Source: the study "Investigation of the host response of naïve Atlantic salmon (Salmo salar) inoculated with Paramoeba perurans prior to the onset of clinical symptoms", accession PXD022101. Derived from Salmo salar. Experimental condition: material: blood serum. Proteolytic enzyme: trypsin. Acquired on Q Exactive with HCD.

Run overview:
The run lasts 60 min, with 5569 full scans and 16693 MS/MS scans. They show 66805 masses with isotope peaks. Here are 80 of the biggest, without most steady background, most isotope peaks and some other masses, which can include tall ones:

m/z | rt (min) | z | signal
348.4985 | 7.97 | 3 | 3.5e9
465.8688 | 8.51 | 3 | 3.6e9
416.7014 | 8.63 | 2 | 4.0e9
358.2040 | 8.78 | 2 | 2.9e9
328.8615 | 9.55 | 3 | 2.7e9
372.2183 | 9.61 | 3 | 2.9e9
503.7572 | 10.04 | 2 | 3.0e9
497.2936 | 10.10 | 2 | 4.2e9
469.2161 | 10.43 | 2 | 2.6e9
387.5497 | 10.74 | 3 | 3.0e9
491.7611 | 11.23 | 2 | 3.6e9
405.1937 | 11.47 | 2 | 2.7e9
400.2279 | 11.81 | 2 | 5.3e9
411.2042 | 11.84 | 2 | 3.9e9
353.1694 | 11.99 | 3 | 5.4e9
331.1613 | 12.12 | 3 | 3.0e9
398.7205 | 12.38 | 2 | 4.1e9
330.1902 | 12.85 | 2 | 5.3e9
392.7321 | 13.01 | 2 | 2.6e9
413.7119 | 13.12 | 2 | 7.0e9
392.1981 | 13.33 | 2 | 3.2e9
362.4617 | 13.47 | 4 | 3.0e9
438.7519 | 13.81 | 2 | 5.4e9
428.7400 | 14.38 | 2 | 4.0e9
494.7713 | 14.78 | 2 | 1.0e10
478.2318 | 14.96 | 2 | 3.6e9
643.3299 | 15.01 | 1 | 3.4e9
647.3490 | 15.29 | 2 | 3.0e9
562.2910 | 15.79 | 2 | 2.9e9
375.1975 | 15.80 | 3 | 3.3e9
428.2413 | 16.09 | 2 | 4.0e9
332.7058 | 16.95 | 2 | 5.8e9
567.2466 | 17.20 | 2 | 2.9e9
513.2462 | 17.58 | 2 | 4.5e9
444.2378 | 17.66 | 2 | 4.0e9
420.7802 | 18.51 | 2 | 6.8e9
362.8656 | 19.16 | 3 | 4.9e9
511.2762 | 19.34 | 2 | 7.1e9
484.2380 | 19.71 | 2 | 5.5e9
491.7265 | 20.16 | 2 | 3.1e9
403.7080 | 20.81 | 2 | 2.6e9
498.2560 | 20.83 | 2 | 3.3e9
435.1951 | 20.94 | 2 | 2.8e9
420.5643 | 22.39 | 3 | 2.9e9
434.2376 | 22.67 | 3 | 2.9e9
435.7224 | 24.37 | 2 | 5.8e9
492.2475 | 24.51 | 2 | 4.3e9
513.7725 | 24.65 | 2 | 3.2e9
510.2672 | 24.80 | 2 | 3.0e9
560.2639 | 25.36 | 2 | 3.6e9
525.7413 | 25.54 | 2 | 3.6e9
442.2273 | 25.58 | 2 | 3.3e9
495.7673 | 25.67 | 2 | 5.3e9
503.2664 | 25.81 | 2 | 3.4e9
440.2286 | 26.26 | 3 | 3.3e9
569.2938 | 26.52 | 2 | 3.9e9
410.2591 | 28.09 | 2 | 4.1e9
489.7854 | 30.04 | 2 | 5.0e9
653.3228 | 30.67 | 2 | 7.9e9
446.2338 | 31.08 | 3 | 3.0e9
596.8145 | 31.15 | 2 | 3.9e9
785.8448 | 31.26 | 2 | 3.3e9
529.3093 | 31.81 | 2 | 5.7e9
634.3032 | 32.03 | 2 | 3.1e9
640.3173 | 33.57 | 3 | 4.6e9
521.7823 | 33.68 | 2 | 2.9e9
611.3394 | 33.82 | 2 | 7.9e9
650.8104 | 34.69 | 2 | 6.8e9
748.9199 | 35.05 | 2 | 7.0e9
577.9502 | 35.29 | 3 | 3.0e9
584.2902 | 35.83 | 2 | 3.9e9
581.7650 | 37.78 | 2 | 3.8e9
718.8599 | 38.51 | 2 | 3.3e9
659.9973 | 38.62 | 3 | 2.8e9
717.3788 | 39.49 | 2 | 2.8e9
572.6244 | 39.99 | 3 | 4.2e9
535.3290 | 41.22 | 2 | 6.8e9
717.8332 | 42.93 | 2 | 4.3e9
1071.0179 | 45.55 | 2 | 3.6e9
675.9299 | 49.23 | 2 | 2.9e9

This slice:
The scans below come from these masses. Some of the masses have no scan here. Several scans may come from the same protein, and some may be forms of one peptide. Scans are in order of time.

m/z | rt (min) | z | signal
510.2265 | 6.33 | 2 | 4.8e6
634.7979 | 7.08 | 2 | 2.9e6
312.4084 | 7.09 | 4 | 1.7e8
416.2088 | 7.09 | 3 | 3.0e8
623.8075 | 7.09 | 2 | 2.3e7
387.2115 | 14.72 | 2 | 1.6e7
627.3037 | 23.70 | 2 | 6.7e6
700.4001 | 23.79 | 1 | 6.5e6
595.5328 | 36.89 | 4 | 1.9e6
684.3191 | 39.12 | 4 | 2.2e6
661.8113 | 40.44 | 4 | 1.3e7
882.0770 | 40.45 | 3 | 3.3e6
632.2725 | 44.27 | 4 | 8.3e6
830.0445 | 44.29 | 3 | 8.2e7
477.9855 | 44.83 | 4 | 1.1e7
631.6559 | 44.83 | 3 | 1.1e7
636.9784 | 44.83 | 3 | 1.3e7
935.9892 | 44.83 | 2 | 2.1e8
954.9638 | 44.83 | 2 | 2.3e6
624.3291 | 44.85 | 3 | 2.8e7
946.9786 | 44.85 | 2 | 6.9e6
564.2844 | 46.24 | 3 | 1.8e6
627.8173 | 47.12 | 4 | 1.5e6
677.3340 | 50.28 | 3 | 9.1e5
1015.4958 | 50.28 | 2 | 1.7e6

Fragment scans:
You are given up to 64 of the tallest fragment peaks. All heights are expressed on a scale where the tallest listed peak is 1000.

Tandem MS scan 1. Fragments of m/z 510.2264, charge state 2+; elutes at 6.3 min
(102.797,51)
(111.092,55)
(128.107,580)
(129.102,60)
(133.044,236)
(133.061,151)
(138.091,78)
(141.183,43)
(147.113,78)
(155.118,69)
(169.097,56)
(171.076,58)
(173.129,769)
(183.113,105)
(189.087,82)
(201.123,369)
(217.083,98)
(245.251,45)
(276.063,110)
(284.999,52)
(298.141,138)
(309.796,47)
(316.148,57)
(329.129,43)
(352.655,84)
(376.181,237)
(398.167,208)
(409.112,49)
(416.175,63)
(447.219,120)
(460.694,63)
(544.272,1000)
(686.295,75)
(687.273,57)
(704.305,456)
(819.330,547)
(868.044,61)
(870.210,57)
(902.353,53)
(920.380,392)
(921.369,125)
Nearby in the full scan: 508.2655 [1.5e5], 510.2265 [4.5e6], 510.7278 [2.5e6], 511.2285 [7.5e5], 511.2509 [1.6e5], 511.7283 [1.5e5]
Plausible peptides:
1. VTDC(+57.02)PAGGDK (confidence 99%)
Source protein: Kininogen (LOC106584303, A0A1S3PBB7)
Peak assignments: 129.102: y1-H2O, 133.044: immonium C(cam), 147.113: y1, 169.097: PA internal, 173.129: a2, 183.113: b2-H2O, 189.087: TD-CO internal, 201.123: b2, 217.083: TD internal, 276.063: DC(+57.02) internal, 298.141: b3-H2O, 316.148: b3, 329.129: C(+57.02)PA internal, 352.655: y7^2, 376.181: y4, 398.167: PAGGD internal, 447.219: y5, 460.694: y9^2, 544.272: y6, 686.295: y7-H2O, 687.273: y7-NH3, 704.305: y7, 819.330: y8, 902.353: y9-H2O, 920.380: y9

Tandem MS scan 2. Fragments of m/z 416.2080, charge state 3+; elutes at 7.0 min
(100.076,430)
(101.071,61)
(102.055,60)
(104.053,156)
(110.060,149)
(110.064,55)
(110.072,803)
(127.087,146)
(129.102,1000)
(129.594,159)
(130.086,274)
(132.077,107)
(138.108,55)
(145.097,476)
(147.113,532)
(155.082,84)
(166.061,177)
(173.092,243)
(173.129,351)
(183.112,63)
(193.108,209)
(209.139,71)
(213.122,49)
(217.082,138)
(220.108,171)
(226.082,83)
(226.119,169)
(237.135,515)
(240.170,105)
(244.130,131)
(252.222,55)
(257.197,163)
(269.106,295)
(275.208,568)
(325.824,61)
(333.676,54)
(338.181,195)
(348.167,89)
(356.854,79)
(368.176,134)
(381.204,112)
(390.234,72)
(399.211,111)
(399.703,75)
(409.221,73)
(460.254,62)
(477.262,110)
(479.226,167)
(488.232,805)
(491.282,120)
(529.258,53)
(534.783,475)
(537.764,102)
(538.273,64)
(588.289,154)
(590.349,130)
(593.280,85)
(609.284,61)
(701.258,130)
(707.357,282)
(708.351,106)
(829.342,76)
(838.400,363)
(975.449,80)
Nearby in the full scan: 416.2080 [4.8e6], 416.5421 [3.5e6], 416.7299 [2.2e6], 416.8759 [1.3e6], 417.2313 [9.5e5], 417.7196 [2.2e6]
Plausible peptides:
1. ATVHMSETDKK (confidence 99%)
Source protein: Kininogen (LOC106584303, A0A1S3PBB7)
Peak assignments: 102.055: immonium E, 104.053: immonium M, 110.072: immonium H, 129.102: y1-H2O, 129.594: y2-NH3^2, 130.086: y1-NH3, 138.108: y2^2, 145.097: a2, 147.113: y1, 155.082: b2-H2O, 173.092: b2, 209.139: VH-CO internal, 217.082: SE internal, 237.135: VH internal, 244.130: DK internal, 257.197: y2-H2O, 269.106: HM internal, 275.208: y2, 325.824: y8^3, 338.181: TVH internal, 368.176: VHM internal, 390.234: y3, 409.221: b4, 479.226: y8-H2O^2, 488.232: y8^2, 491.282: y4, 529.258: y9-NH3^2, 537.764: y9^2, 588.289: y10^2, 609.284: b6-H2O, 707.357: y6, 838.400: y7, 975.449: y8

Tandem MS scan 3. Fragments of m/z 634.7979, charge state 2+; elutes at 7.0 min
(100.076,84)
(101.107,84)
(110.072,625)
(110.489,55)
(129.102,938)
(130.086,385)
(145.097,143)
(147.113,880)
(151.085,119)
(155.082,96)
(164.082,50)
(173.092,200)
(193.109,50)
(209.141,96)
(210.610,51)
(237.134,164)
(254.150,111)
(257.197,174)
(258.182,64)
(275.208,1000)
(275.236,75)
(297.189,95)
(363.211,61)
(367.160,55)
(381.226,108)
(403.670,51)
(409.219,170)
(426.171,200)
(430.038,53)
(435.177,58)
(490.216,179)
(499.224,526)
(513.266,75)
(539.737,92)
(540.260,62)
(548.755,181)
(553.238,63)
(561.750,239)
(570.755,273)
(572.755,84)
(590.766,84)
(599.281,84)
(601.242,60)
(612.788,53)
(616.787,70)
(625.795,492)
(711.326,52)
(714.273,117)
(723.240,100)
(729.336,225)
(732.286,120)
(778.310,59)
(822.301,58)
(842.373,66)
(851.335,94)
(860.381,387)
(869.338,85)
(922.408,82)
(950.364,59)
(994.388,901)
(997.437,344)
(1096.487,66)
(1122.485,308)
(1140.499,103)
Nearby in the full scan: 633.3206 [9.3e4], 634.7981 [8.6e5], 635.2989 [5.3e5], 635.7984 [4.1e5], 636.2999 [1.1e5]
Against scan 2, the neutral mass is about 21.98 Da heavier. Recurring here: that scan's b2, b4, y1 and y2. Moved by the same mass, divided by the ion's charge: scan 2's y4 to 513.266, y6 to 729.336, y7 to 860.381, y8 to 997.437, y8^2 to 499.224.
Plausible peptides:
1. ATVHMSETDKK and a sodium ion in place of a proton (+21.982 Da), position not fixed by the fragments (confidence 90%)
Source protein: Kininogen (LOC106584303, A0A1S3PBB7)
Peak assignments: 101.107: immonium K, 110.072: immonium H, 129.102: y1-H2O, 130.086: y1-NH3, 145.097: a2, 147.113: y1, 155.082: b2-H2O, 173.092: b2, 209.141: VH-CO internal, 237.134: VH internal, 254.150: b3-H2O, 257.197: y2-H2O, 258.182: y2-NH3, 275.208: y2, 367.160: TD(+21.98)K internal, 381.226: a4, 409.219: b4, 490.216: y8-H2O^2, 499.224: y8^2, 513.266: y4, 540.260: b5, 548.755: y9^2, 553.238: b10-NH3^2, 561.750: b10^2, 590.766: y10-NH3^2, 599.281: y10^2, 625.795: parent-H2O^2, 711.326: y6-H2O, 729.336: y6, 842.373: y7-H2O, 860.381: y7, 994.388: b9, 997.437: y8, 1122.485: b10

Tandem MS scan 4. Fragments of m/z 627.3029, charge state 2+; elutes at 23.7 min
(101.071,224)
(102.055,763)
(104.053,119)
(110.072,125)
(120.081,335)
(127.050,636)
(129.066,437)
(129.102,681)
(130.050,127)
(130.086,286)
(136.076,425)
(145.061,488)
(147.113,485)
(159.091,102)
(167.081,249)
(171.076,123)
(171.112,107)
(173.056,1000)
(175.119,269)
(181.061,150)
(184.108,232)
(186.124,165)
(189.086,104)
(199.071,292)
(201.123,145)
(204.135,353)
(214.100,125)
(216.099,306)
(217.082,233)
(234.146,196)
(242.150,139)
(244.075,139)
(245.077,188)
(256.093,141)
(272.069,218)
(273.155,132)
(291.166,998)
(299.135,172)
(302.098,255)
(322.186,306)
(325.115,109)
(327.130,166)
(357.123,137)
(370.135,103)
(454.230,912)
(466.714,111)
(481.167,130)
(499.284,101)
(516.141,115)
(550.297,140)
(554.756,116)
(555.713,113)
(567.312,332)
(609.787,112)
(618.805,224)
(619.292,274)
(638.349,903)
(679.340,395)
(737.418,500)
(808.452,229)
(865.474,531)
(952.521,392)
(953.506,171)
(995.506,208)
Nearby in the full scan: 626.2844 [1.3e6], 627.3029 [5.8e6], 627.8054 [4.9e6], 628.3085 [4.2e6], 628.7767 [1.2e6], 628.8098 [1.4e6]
Plausible peptides:
1. GDESGAVALYSGK (confidence 99%)
Source protein: Uncharacterized protein si:ch211-183d21.1 (si:ch211-183d21.1, A0A1S3NFZ3)
Peak assignments: 101.071: GA-CO internal, 102.055: immonium E, 129.066: GA internal, 129.102: y1-H2O, 130.086: y1-NH3, 136.076: immonium Y, 145.061: a2, 147.113: y1, 171.112: AV internal, 173.056: b2, 186.124: y2-H2O, 189.086: ES-CO internal, 199.071: ES-H2O internal, 204.135: y2, 216.099: SGA internal, 217.082: ES internal, 242.150: AVA internal, 245.077: DE internal, 273.155: y3-H2O, 291.166: y3, 302.098: b3, 454.230: y4, 567.312: y5, 638.349: y6, 737.418: y7, 808.452: y8, 865.474: y9

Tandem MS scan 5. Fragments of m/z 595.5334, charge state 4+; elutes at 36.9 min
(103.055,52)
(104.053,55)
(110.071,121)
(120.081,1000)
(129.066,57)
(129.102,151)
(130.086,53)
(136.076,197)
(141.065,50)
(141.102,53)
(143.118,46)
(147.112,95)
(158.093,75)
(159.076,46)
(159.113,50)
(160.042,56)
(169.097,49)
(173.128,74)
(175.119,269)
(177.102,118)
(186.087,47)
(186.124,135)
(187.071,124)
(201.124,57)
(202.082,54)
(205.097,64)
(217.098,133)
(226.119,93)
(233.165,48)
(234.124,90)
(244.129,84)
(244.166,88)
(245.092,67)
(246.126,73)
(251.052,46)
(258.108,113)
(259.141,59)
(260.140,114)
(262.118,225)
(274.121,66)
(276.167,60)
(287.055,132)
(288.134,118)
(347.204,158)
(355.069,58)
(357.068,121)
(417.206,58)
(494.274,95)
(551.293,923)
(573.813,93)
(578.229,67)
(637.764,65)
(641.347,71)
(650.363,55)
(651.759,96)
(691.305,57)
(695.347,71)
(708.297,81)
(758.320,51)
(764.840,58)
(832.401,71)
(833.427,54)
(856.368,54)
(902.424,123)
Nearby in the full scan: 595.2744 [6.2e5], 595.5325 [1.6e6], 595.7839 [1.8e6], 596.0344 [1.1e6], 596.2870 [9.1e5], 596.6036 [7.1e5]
Plausible peptides:
1. FNADSDSSHH(+57.02)FILNSVGFATR (confidence 35%)
2. FNADSDSSH(+57.02)HFILNSVGFATR (confidence 35%)
The peaks do not settle the modification site.
Source protein: Kininogen (LOC106584303, A0A1S3PBB7), if the peptide is right
Peak assignments for the first candidate: 110.071: immonium H, 120.081: immonium F, 158.093: y1-NH3, 159.076: AD-CO internal, 175.119: y1, 177.102: GF-CO internal, 186.087: NA internal, 187.071: AD internal, 202.082: NS internal, 205.097: GF internal, 226.119: SVG-H2O internal, 234.124: a2, 244.129: SVG internal, 245.092: b2-NH3, 259.141: y2-NH3, 262.118: b2, 276.167: y2, 347.204: y3, 494.274: y4, 551.293: y5, 578.229: b10^2, 650.363: y6, 651.759: b11^2, 708.297: b12^2, 764.840: b13^2, 833.427: y8-H2O, 856.368: b15-H2O^2

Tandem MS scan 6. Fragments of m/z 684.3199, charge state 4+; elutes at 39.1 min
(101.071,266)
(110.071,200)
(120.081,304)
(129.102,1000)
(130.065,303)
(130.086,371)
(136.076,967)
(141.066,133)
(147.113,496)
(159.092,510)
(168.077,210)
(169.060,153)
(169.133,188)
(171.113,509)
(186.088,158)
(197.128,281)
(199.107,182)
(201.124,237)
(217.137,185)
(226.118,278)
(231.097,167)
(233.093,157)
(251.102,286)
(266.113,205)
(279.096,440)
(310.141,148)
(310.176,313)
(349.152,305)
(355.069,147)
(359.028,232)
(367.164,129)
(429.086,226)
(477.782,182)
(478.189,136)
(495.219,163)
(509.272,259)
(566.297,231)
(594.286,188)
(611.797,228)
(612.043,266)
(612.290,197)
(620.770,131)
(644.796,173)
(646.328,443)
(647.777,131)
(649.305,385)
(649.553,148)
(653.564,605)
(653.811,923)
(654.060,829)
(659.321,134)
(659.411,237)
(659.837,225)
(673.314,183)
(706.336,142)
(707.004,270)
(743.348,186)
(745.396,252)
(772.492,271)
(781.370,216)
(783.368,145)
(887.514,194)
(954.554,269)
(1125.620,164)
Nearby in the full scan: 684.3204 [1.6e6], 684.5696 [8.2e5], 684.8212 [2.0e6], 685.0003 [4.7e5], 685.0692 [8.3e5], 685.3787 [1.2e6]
Plausible peptides: no confident match

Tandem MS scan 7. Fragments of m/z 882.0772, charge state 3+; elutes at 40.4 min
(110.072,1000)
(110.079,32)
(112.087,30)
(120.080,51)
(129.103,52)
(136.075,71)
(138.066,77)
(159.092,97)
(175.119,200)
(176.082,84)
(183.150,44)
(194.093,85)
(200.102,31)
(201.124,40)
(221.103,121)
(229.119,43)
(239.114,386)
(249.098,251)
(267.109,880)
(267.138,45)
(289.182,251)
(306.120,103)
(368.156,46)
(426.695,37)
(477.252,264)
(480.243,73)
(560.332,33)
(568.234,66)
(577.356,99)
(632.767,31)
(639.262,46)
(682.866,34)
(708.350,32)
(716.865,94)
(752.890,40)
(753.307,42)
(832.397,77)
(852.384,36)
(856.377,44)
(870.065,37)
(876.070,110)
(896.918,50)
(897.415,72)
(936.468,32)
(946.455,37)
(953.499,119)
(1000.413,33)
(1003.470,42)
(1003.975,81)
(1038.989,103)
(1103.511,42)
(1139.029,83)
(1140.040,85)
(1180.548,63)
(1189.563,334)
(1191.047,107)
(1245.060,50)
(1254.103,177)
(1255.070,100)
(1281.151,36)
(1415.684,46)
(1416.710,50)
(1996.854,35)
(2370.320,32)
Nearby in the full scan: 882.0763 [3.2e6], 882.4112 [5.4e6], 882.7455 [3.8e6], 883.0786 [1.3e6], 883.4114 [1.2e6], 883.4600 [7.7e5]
Plausible peptides:
1. HETAEANVEC(+57.02)APGPLDNFDVFRR (confidence 99%)
Source protein: Kininogen (LOC106584303, A0A1S3PBB7)
Peak assignments: 110.072: immonium H, 112.087: immonium R-NH3, 120.080: immonium F, 175.119: y1, 201.124: VE-CO internal, 229.119: VE internal, 239.114: a2, 249.098: b2-H2O, 267.109: b2, 289.182: y4^2, 368.156: b3, 426.695: b8^2, 477.252: y7^2, 480.243: PGPLD internal, 560.332: y4-NH3, 568.234: b5, 577.356: y4, 639.262: b6, 708.350: y12-NH3^2, 716.865: y12^2, 753.307: b7, 832.397: y14^2, 852.384: b8, 876.070: parent-H2O^3, 896.918: y15^2, 897.415: y15^2 isotope, 936.468: y7-NH3, 946.455: y16^2, 953.499: y7, 1003.470: y17^2, 1003.975: y17^2 isotope, 1038.989: y18^2, 1103.511: y19^2, 1139.029: y20^2, 1180.548: y21-H2O^2, 1189.563: y21^2, 1245.060: y22-H2O^2, 1254.103: y22^2, 1415.684: y12-NH3

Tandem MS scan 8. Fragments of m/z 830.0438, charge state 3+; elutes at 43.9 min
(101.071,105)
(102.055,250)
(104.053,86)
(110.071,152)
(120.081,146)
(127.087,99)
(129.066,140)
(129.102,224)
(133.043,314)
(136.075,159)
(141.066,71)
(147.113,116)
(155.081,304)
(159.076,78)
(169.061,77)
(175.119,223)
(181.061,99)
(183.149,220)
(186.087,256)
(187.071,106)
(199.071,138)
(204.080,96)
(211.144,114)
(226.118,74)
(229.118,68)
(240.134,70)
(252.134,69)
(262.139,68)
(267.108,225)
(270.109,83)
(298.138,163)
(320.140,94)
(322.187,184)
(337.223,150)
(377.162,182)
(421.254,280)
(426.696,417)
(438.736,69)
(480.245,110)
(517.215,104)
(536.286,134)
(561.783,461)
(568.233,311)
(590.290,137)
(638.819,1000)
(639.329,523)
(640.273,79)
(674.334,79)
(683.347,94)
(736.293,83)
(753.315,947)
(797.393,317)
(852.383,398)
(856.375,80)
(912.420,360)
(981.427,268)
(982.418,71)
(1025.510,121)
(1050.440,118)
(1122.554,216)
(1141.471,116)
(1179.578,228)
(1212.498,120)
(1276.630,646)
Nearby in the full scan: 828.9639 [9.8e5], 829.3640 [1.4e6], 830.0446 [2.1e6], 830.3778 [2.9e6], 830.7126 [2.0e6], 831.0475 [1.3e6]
Against scan 7, this peptide measures about 156.10 Da lighter. The peaks in common include scan 7's b2, b5, b7, b8, b8^2 and y1. Shifted by that mass, divided by the ion's charge: scan 7's y4 to 421.254 (y3 here), y7 to 797.393 (y6 here), y12^2 to 638.819 (y11^2 here).
Plausible peptides:
1. HETAEANVEC(+57.02)APGPLDNFDVFR (confidence 99%)
Source protein: Kininogen (LOC106584303, A0A1S3PBB7)
Peak assignments: 102.055: immonium E, 110.071: immonium H, 120.081: immonium F, 127.087: PG-CO internal, 133.043: immonium C(cam), 155.081: PG internal, 175.119: y1, 183.149: PL-CO internal, 186.087: AN internal, 211.144: PL internal, 226.118: APG internal, 229.118: VE internal, 252.134: PGP internal, 267.108: b2, 320.140: b6^2, 322.187: y2, 377.162: b7^2, 421.254: y3, 426.696: b8^2, 480.245: PGPLD internal, 536.286: y4, 561.783: y9^2, 568.233: b5, 590.290: y10^2, 638.819: y11^2, 674.334: y12^2, 683.347: y5, 736.293: b7-NH3, 753.315: b7, 797.393: y6, 852.383: b8, 912.420: y7, 981.427: b9, 1025.510: y8, 1122.554: y9, 1179.578: y10, 1212.498: b11, 1276.630: y11

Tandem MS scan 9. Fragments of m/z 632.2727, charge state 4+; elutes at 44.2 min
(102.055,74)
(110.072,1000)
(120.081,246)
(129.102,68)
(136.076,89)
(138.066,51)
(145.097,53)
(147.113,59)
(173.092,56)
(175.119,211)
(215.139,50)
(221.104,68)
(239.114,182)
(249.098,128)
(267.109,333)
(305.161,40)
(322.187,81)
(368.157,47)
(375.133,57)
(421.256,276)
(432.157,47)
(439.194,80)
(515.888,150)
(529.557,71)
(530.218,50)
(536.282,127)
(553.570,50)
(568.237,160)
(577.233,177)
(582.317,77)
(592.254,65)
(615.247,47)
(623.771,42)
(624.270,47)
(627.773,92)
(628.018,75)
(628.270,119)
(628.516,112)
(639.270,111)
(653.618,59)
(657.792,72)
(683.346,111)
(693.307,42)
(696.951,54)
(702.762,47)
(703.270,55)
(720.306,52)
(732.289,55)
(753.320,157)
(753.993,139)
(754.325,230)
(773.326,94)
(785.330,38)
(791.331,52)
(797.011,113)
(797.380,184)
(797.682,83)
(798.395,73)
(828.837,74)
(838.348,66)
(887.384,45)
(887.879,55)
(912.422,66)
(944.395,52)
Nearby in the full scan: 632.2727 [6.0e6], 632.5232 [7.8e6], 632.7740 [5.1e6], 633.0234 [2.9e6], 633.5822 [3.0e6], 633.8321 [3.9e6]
Plausible peptides: none found

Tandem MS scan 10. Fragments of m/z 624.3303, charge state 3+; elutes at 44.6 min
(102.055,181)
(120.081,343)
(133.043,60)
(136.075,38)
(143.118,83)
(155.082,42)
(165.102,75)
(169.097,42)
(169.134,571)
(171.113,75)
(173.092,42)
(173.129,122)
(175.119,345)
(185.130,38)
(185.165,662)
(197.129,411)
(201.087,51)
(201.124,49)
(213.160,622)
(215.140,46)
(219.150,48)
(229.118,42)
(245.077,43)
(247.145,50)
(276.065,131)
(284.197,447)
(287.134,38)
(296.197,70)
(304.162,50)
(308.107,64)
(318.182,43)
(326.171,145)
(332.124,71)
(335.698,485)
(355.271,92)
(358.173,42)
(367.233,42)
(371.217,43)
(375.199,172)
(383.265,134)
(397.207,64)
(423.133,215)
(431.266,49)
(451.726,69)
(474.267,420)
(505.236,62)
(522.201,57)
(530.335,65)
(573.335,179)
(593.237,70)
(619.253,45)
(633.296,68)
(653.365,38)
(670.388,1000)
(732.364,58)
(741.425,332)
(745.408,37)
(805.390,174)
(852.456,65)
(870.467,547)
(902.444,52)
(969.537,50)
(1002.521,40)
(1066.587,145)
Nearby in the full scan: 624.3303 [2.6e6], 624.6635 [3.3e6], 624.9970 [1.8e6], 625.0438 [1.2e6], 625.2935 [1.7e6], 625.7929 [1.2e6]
Plausible peptides:
1. VLAVFC(+57.02)DPVEAPVVAER (confidence 99%)
Source protein: Kininogen (LOC106584303, A0A1S3PBB7)
Peak assignments: 102.055: immonium E, 120.081: immonium F, 133.043: immonium C(cam), 143.118: AV-CO internal, 169.097: AP internal, 169.134: PV-CO internal, 171.113: AV internal, 173.092: EA-CO internal, 175.119: y1, 185.130: LA internal, 185.165: a2, 197.129: PV internal, 201.087: EA internal, 201.124: VE-CO internal, 213.160: b2, 219.150: VF-CO internal, 229.118: VE internal, 247.145: VF internal, 276.065: C(+57.02)D internal, 284.197: b3, 287.134: y2-NH3, 296.197: PVV internal, 304.162: y2, 308.107: FC(+57.02) internal, 318.182: AVF internal, 326.171: PVE internal, 335.698: y6^2, 355.271: a4, 358.173: y3-NH3, 367.233: APVV internal, 371.217: y7^2, 375.199: y3, 383.265: b4, 397.207: PVEA internal, 423.133: FC(+57.02)D internal, 431.266: LAVF internal, 474.267: y4, 522.201: VFC(+57.02)D internal, 530.335: b5, 573.335: y5, 653.365: y6-NH3, 670.388: y6, 741.425: y7, 805.390: b7, 852.456: y8-H2O, 870.467: y8, 902.444: b8, 969.537: y9, 1066.587: y10

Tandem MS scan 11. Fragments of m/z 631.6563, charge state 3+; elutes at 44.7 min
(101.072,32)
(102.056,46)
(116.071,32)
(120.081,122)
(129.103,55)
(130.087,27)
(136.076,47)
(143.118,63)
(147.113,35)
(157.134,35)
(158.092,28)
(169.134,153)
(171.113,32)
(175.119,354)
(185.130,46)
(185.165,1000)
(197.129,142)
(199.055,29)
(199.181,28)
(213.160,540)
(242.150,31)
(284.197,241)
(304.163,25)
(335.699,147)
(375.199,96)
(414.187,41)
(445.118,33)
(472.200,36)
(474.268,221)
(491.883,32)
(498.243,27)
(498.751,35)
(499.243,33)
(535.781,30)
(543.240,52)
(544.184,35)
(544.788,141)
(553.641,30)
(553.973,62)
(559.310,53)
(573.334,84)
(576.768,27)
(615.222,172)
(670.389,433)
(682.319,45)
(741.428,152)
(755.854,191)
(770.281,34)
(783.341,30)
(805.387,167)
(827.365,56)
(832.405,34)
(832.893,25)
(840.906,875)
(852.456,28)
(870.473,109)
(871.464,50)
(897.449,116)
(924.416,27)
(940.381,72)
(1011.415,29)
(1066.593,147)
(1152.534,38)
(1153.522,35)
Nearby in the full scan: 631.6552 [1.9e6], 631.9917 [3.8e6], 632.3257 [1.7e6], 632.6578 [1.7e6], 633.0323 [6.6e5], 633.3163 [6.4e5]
Against scan 10, the neutral mass is about 21.98 Da heavier. The peaks in common include that scan's y3, y4, y5, y6, y6^2, y7, y8 and y10.
Plausible peptides:
1. VLAVFC(+57.02)DPVEAPVVAER plus a sodium ion in place of a proton (+21.982 Da), site not determined (confidence 90%)
Source protein: Kininogen (LOC106584303, A0A1S3PBB7)
Peak assignments: 102.056: immonium E, 120.081: immonium F, 143.118: AV-CO internal, 157.134: LA-CO internal, 158.092: y1-NH3, 169.134: PV-CO internal, 171.113: AV internal, 175.119: y1, 185.130: LA internal, 185.165: a2, 197.129: PV internal, 213.160: b2, 284.197: b3, 304.163: y2, 335.699: y6^2, 375.199: y3, 445.118: FC(+57.02)D(+21.98) internal, 474.268: y4, 544.184: VFC(+57.02)D(+21.98) internal, 573.334: y5, 670.389: y6, 682.319: y12^2, 741.428: y7, 755.854: y13^2, 805.387: y14^2, 840.906: y15^2, 852.456: y8-H2O, 870.473: y8, 897.449: y16^2, 1066.593: y10, 1152.534: b10

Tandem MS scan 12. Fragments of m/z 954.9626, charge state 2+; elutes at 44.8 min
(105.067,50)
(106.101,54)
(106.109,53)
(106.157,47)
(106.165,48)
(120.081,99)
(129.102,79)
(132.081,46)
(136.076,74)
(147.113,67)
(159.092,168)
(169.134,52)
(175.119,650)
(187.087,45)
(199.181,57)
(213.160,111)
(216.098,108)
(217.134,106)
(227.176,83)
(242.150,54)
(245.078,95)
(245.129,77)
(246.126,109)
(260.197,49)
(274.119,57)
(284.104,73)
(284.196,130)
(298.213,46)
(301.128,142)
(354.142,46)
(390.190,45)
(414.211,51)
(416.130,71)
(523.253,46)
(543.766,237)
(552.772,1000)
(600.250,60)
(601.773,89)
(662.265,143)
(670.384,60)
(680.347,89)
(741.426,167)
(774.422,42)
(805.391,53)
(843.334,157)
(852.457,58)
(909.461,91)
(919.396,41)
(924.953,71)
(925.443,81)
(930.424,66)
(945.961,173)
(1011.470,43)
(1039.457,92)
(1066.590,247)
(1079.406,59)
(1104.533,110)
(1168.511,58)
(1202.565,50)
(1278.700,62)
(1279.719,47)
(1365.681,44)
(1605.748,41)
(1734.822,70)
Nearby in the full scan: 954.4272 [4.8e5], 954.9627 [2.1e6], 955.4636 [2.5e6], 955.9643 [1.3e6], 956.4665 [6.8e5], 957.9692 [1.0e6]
Against scan 10, this peptide measures about 37.94 Da heavier. Shared peaks include scan 10's b2, b3, y1, y6, y7 and y10. Moved by the same mass: scan 10's b7 to 843.334.
Plausible peptides:
1. VLAVFC(+57.02)DPVEAPVVAER and a calcium ion in place of two protons (+37.947 Da), position not fixed by the fragments (confidence 90%)
Source protein: Kininogen (LOC106584303, A0A1S3PBB7)
Peak assignments: 120.081: immonium F, 175.119: y1, 213.160: b2, 284.196: b3, 601.773: y11-NH3^2, 670.384: y6, 741.426: y7, 843.334: b7, 852.457: y8-H2O, 945.961: parent-H2O^2, 1011.470: a9, 1039.457: b9, 1066.590: y10, 1168.511: b10, 1605.748: b15, 1734.822: b16

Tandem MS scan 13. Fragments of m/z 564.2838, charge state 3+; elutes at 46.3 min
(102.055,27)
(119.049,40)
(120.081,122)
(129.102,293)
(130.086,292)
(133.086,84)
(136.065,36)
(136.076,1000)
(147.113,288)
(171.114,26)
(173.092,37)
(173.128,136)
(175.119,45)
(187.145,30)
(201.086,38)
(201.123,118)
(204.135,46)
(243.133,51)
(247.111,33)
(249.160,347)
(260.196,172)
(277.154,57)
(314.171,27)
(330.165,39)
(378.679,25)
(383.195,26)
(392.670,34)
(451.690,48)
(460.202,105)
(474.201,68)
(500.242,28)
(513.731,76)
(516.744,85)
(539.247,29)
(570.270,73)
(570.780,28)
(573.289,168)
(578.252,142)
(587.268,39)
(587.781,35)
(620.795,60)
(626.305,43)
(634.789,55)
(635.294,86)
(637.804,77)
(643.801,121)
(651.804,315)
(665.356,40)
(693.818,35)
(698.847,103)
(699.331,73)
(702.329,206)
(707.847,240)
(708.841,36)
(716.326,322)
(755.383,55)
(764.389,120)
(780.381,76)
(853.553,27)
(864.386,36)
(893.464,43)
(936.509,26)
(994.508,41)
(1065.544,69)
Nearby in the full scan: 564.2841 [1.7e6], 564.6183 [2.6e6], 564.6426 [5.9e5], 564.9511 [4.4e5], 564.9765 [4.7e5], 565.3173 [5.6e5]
Plausible peptides:
1. YLYLQNNLIEEIK + a calcium ion in place of two protons (+37.947 Da) (site open) (confidence 40%)
Source protein: Lumican (lum, A0A1S3N0Y4), if the peptide is right
Peak assignments: 102.055: immonium E, 129.102: y1-H2O, 130.086: y1-NH3, 136.076: immonium Y, 147.113: y1, 243.133: EI internal, 249.160: a2, 260.196: y2, 277.154: b2, 698.847: y11-H2O^2, 699.331: y11-NH3^2, 707.847: y11^2, 755.383: y12-H2O^2, 764.389: y12^2

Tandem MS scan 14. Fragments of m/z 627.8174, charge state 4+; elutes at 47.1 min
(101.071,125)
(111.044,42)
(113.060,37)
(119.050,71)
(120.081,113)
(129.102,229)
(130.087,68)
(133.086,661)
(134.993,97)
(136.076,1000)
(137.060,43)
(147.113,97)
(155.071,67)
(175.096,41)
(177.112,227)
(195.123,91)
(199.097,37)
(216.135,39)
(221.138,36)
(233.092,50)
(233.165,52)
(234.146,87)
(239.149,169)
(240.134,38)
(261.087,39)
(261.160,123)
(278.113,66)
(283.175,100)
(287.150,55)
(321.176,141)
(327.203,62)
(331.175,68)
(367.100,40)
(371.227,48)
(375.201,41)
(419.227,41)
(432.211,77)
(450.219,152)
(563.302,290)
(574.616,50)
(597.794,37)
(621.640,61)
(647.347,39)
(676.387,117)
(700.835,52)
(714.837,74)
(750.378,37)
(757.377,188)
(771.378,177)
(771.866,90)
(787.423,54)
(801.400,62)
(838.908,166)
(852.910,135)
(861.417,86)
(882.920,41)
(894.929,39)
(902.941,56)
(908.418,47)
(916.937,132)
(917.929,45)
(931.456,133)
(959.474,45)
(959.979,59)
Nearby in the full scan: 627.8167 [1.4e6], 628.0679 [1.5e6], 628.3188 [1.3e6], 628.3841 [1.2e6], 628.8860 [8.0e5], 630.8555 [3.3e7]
Plausible peptides: no peptide assigned

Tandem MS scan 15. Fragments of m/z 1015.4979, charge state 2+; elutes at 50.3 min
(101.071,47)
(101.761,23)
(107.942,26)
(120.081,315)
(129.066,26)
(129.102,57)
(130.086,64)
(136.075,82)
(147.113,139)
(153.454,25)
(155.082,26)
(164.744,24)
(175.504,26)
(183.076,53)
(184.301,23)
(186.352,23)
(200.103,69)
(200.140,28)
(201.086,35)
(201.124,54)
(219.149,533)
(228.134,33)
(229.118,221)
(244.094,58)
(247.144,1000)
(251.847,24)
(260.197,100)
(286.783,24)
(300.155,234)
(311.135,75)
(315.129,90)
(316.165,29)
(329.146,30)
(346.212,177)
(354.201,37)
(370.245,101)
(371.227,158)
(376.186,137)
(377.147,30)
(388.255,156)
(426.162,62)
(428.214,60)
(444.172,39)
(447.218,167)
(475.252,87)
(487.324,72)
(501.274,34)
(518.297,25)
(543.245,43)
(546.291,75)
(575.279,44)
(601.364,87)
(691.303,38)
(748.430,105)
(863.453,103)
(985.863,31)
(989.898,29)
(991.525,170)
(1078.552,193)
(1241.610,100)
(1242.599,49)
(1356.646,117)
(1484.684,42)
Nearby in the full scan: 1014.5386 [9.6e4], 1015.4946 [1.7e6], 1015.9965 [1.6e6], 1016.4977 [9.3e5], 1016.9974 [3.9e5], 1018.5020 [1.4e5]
Plausible peptides:
1. VFVEAQDYSGADFNVQIK (confidence 99%)
Source protein: LOW QUALITY PROTEIN: complement C3 (LOC106586139, A0A1S3PMF1)
Peak assignments: 101.071: immonium Q, 120.081: immonium F, 129.066: GA internal, 129.102: y1-H2O, 130.086: y1-NH3, 136.075: immonium Y, 147.113: y1, 183.076: EA-H2O internal, 200.103: AQ internal, 200.140: VQ-CO internal, 201.086: EA internal, 201.124: VE-CO internal, 219.149: a2, 228.134: VQ internal, 229.118: VE internal, 244.094: QD internal, 247.144: b2, 260.197: y2, 300.155: VEA internal, 311.135: EAQ-H2O internal, 315.129: AQD internal, 329.146: EAQ internal, 346.212: b3, 370.245: y3-H2O, 371.227: y3-NH3, 376.186: FVE internal, 377.147: DFN internal, 388.255: y3, 428.214: VEAQ internal, 444.172: EAQD internal, 475.252: b4, 487.324: y4, 518.297: a5, 546.291: b5, 601.364: y5, 748.430: y6, 863.453: y7, 991.525: y9, 1078.552: y10, 1241.610: y11, 1356.646: y12, 1484.684: y13

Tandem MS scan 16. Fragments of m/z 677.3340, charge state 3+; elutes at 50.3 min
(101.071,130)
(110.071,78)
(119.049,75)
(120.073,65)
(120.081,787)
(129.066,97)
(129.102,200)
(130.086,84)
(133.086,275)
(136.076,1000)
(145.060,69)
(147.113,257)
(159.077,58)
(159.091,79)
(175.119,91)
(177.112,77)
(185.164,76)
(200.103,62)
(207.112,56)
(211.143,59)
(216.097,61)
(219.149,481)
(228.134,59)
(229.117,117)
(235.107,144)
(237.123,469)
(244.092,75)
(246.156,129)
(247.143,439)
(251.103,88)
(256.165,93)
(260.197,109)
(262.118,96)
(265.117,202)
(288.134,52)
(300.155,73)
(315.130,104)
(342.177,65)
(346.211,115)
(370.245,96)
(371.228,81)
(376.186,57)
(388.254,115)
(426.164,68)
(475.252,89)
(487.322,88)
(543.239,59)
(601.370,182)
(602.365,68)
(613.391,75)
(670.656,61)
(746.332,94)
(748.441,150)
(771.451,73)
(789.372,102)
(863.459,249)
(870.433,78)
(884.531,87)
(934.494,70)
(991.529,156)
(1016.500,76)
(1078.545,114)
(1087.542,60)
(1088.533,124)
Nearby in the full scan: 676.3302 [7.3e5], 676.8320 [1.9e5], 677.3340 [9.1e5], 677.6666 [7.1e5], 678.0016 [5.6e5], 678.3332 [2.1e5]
The same neutral mass as scan 15, at another charge and at about the same time. Shared peaks include that scan's y2, y3, y4, y5, y6, y7, y9 and y10.
Plausible peptides:
1. VFVEAQDYSGADFNVQIK (confidence 99%)
Source protein: LOW QUALITY PROTEIN: complement C3 (LOC106586139, A0A1S3PMF1)
Peak assignments: 101.071: immonium Q, 120.081: immonium F, 129.066: GA internal, 129.102: y1-H2O, 130.086: y1-NH3, 136.076: immonium Y, 145.060: SG internal, 147.113: y1, 200.103: AQ internal, 216.097: SGA internal, 219.149: a2, 228.134: VQ internal, 229.117: VE internal, 244.092: QD internal, 247.143: b2, 251.103: YS internal, 260.197: y2, 262.118: FN internal, 300.155: VEA internal, 315.130: AQD internal, 342.177: NVQ internal, 346.211: b3, 370.245: y3-H2O, 371.228: y3-NH3, 376.186: FVE internal, 388.254: y3, 475.252: b4, 487.322: y4, 601.370: y5, 748.441: y6, 789.372: b7, 863.459: y7, 934.494: y8, 991.529: y9, 1078.545: y10

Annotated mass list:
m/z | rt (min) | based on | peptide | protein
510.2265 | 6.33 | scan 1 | VTDC(+57.02)PAGGDK | LOC106584303
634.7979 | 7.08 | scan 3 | ATVHMSETDKK with a sodium ion in place of a proton (+21.982 Da); the site is not settled | LOC106584303
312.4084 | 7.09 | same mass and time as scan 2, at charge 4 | ATVHMSETDKK | LOC106584303
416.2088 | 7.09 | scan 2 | ATVHMSETDKK | LOC106584303
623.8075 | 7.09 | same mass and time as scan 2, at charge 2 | ATVHMSETDKK | LOC106584303
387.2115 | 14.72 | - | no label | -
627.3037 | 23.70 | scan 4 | GDESGAVALYSGK | si:ch211-183d21.1
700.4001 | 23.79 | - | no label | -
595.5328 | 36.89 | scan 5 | FNADSDSSHH(+57.02)FILNSVGFATR (only a guess) | LOC106584303, if the peptide is right
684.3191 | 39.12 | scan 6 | no label | -
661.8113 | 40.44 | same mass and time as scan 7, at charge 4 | HETAEANVEC(+57.02)APGPLDNFDVFRR | LOC106584303
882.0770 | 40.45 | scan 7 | HETAEANVEC(+57.02)APGPLDNFDVFRR | LOC106584303
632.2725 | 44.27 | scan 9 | no label | -
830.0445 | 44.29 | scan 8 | HETAEANVEC(+57.02)APGPLDNFDVFR | LOC106584303
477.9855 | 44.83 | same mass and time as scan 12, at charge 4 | VLAVFC(+57.02)DPVEAPVVAER and a calcium ion in place of two protons (+37.947 Da), position not fixed by the fragments | LOC106584303
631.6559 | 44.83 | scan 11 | VLAVFC(+57.02)DPVEAPVVAER + a sodium ion in place of a proton (+21.982 Da) (site open) | LOC106584303
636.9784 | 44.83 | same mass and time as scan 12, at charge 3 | VLAVFC(+57.02)DPVEAPVVAER + a calcium ion in place of two protons (+37.947 Da) (site open) | LOC106584303
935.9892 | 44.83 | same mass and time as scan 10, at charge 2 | VLAVFC(+57.02)DPVEAPVVAER | LOC106584303
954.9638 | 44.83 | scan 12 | VLAVFC(+57.02)DPVEAPVVAER + a calcium ion in place of two protons (+37.947 Da) (site open) | LOC106584303
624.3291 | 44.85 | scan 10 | VLAVFC(+57.02)DPVEAPVVAER | LOC106584303
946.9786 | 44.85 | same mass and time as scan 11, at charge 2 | VLAVFC(+57.02)DPVEAPVVAER with a sodium ion in place of a proton (+21.982 Da); the site is not settled | LOC106584303
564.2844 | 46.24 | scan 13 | YLYLQNNLIEEIK plus a calcium ion in place of two protons (+37.947 Da), site not determined (only a guess) | lum, if the peptide is right
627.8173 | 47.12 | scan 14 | no label | -
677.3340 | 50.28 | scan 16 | VFVEAQDYSGADFNVQIK | LOW QUALITY PROTEIN: complement C3 (A0A1S3PMF1)
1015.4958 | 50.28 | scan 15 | VFVEAQDYSGADFNVQIK | LOW QUALITY PROTEIN: complement C3 (A0A1S3PMF1)

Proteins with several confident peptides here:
- Scans 1, 2, 3, 7, 8, 10, 11 and 12: 5 peptides of Kininogen (LOC106584303, A0A1S3PBB7). These scans cover residues 88-97, 117-144 and 245-267 of its 375 residues. Scan 5 may belong here too.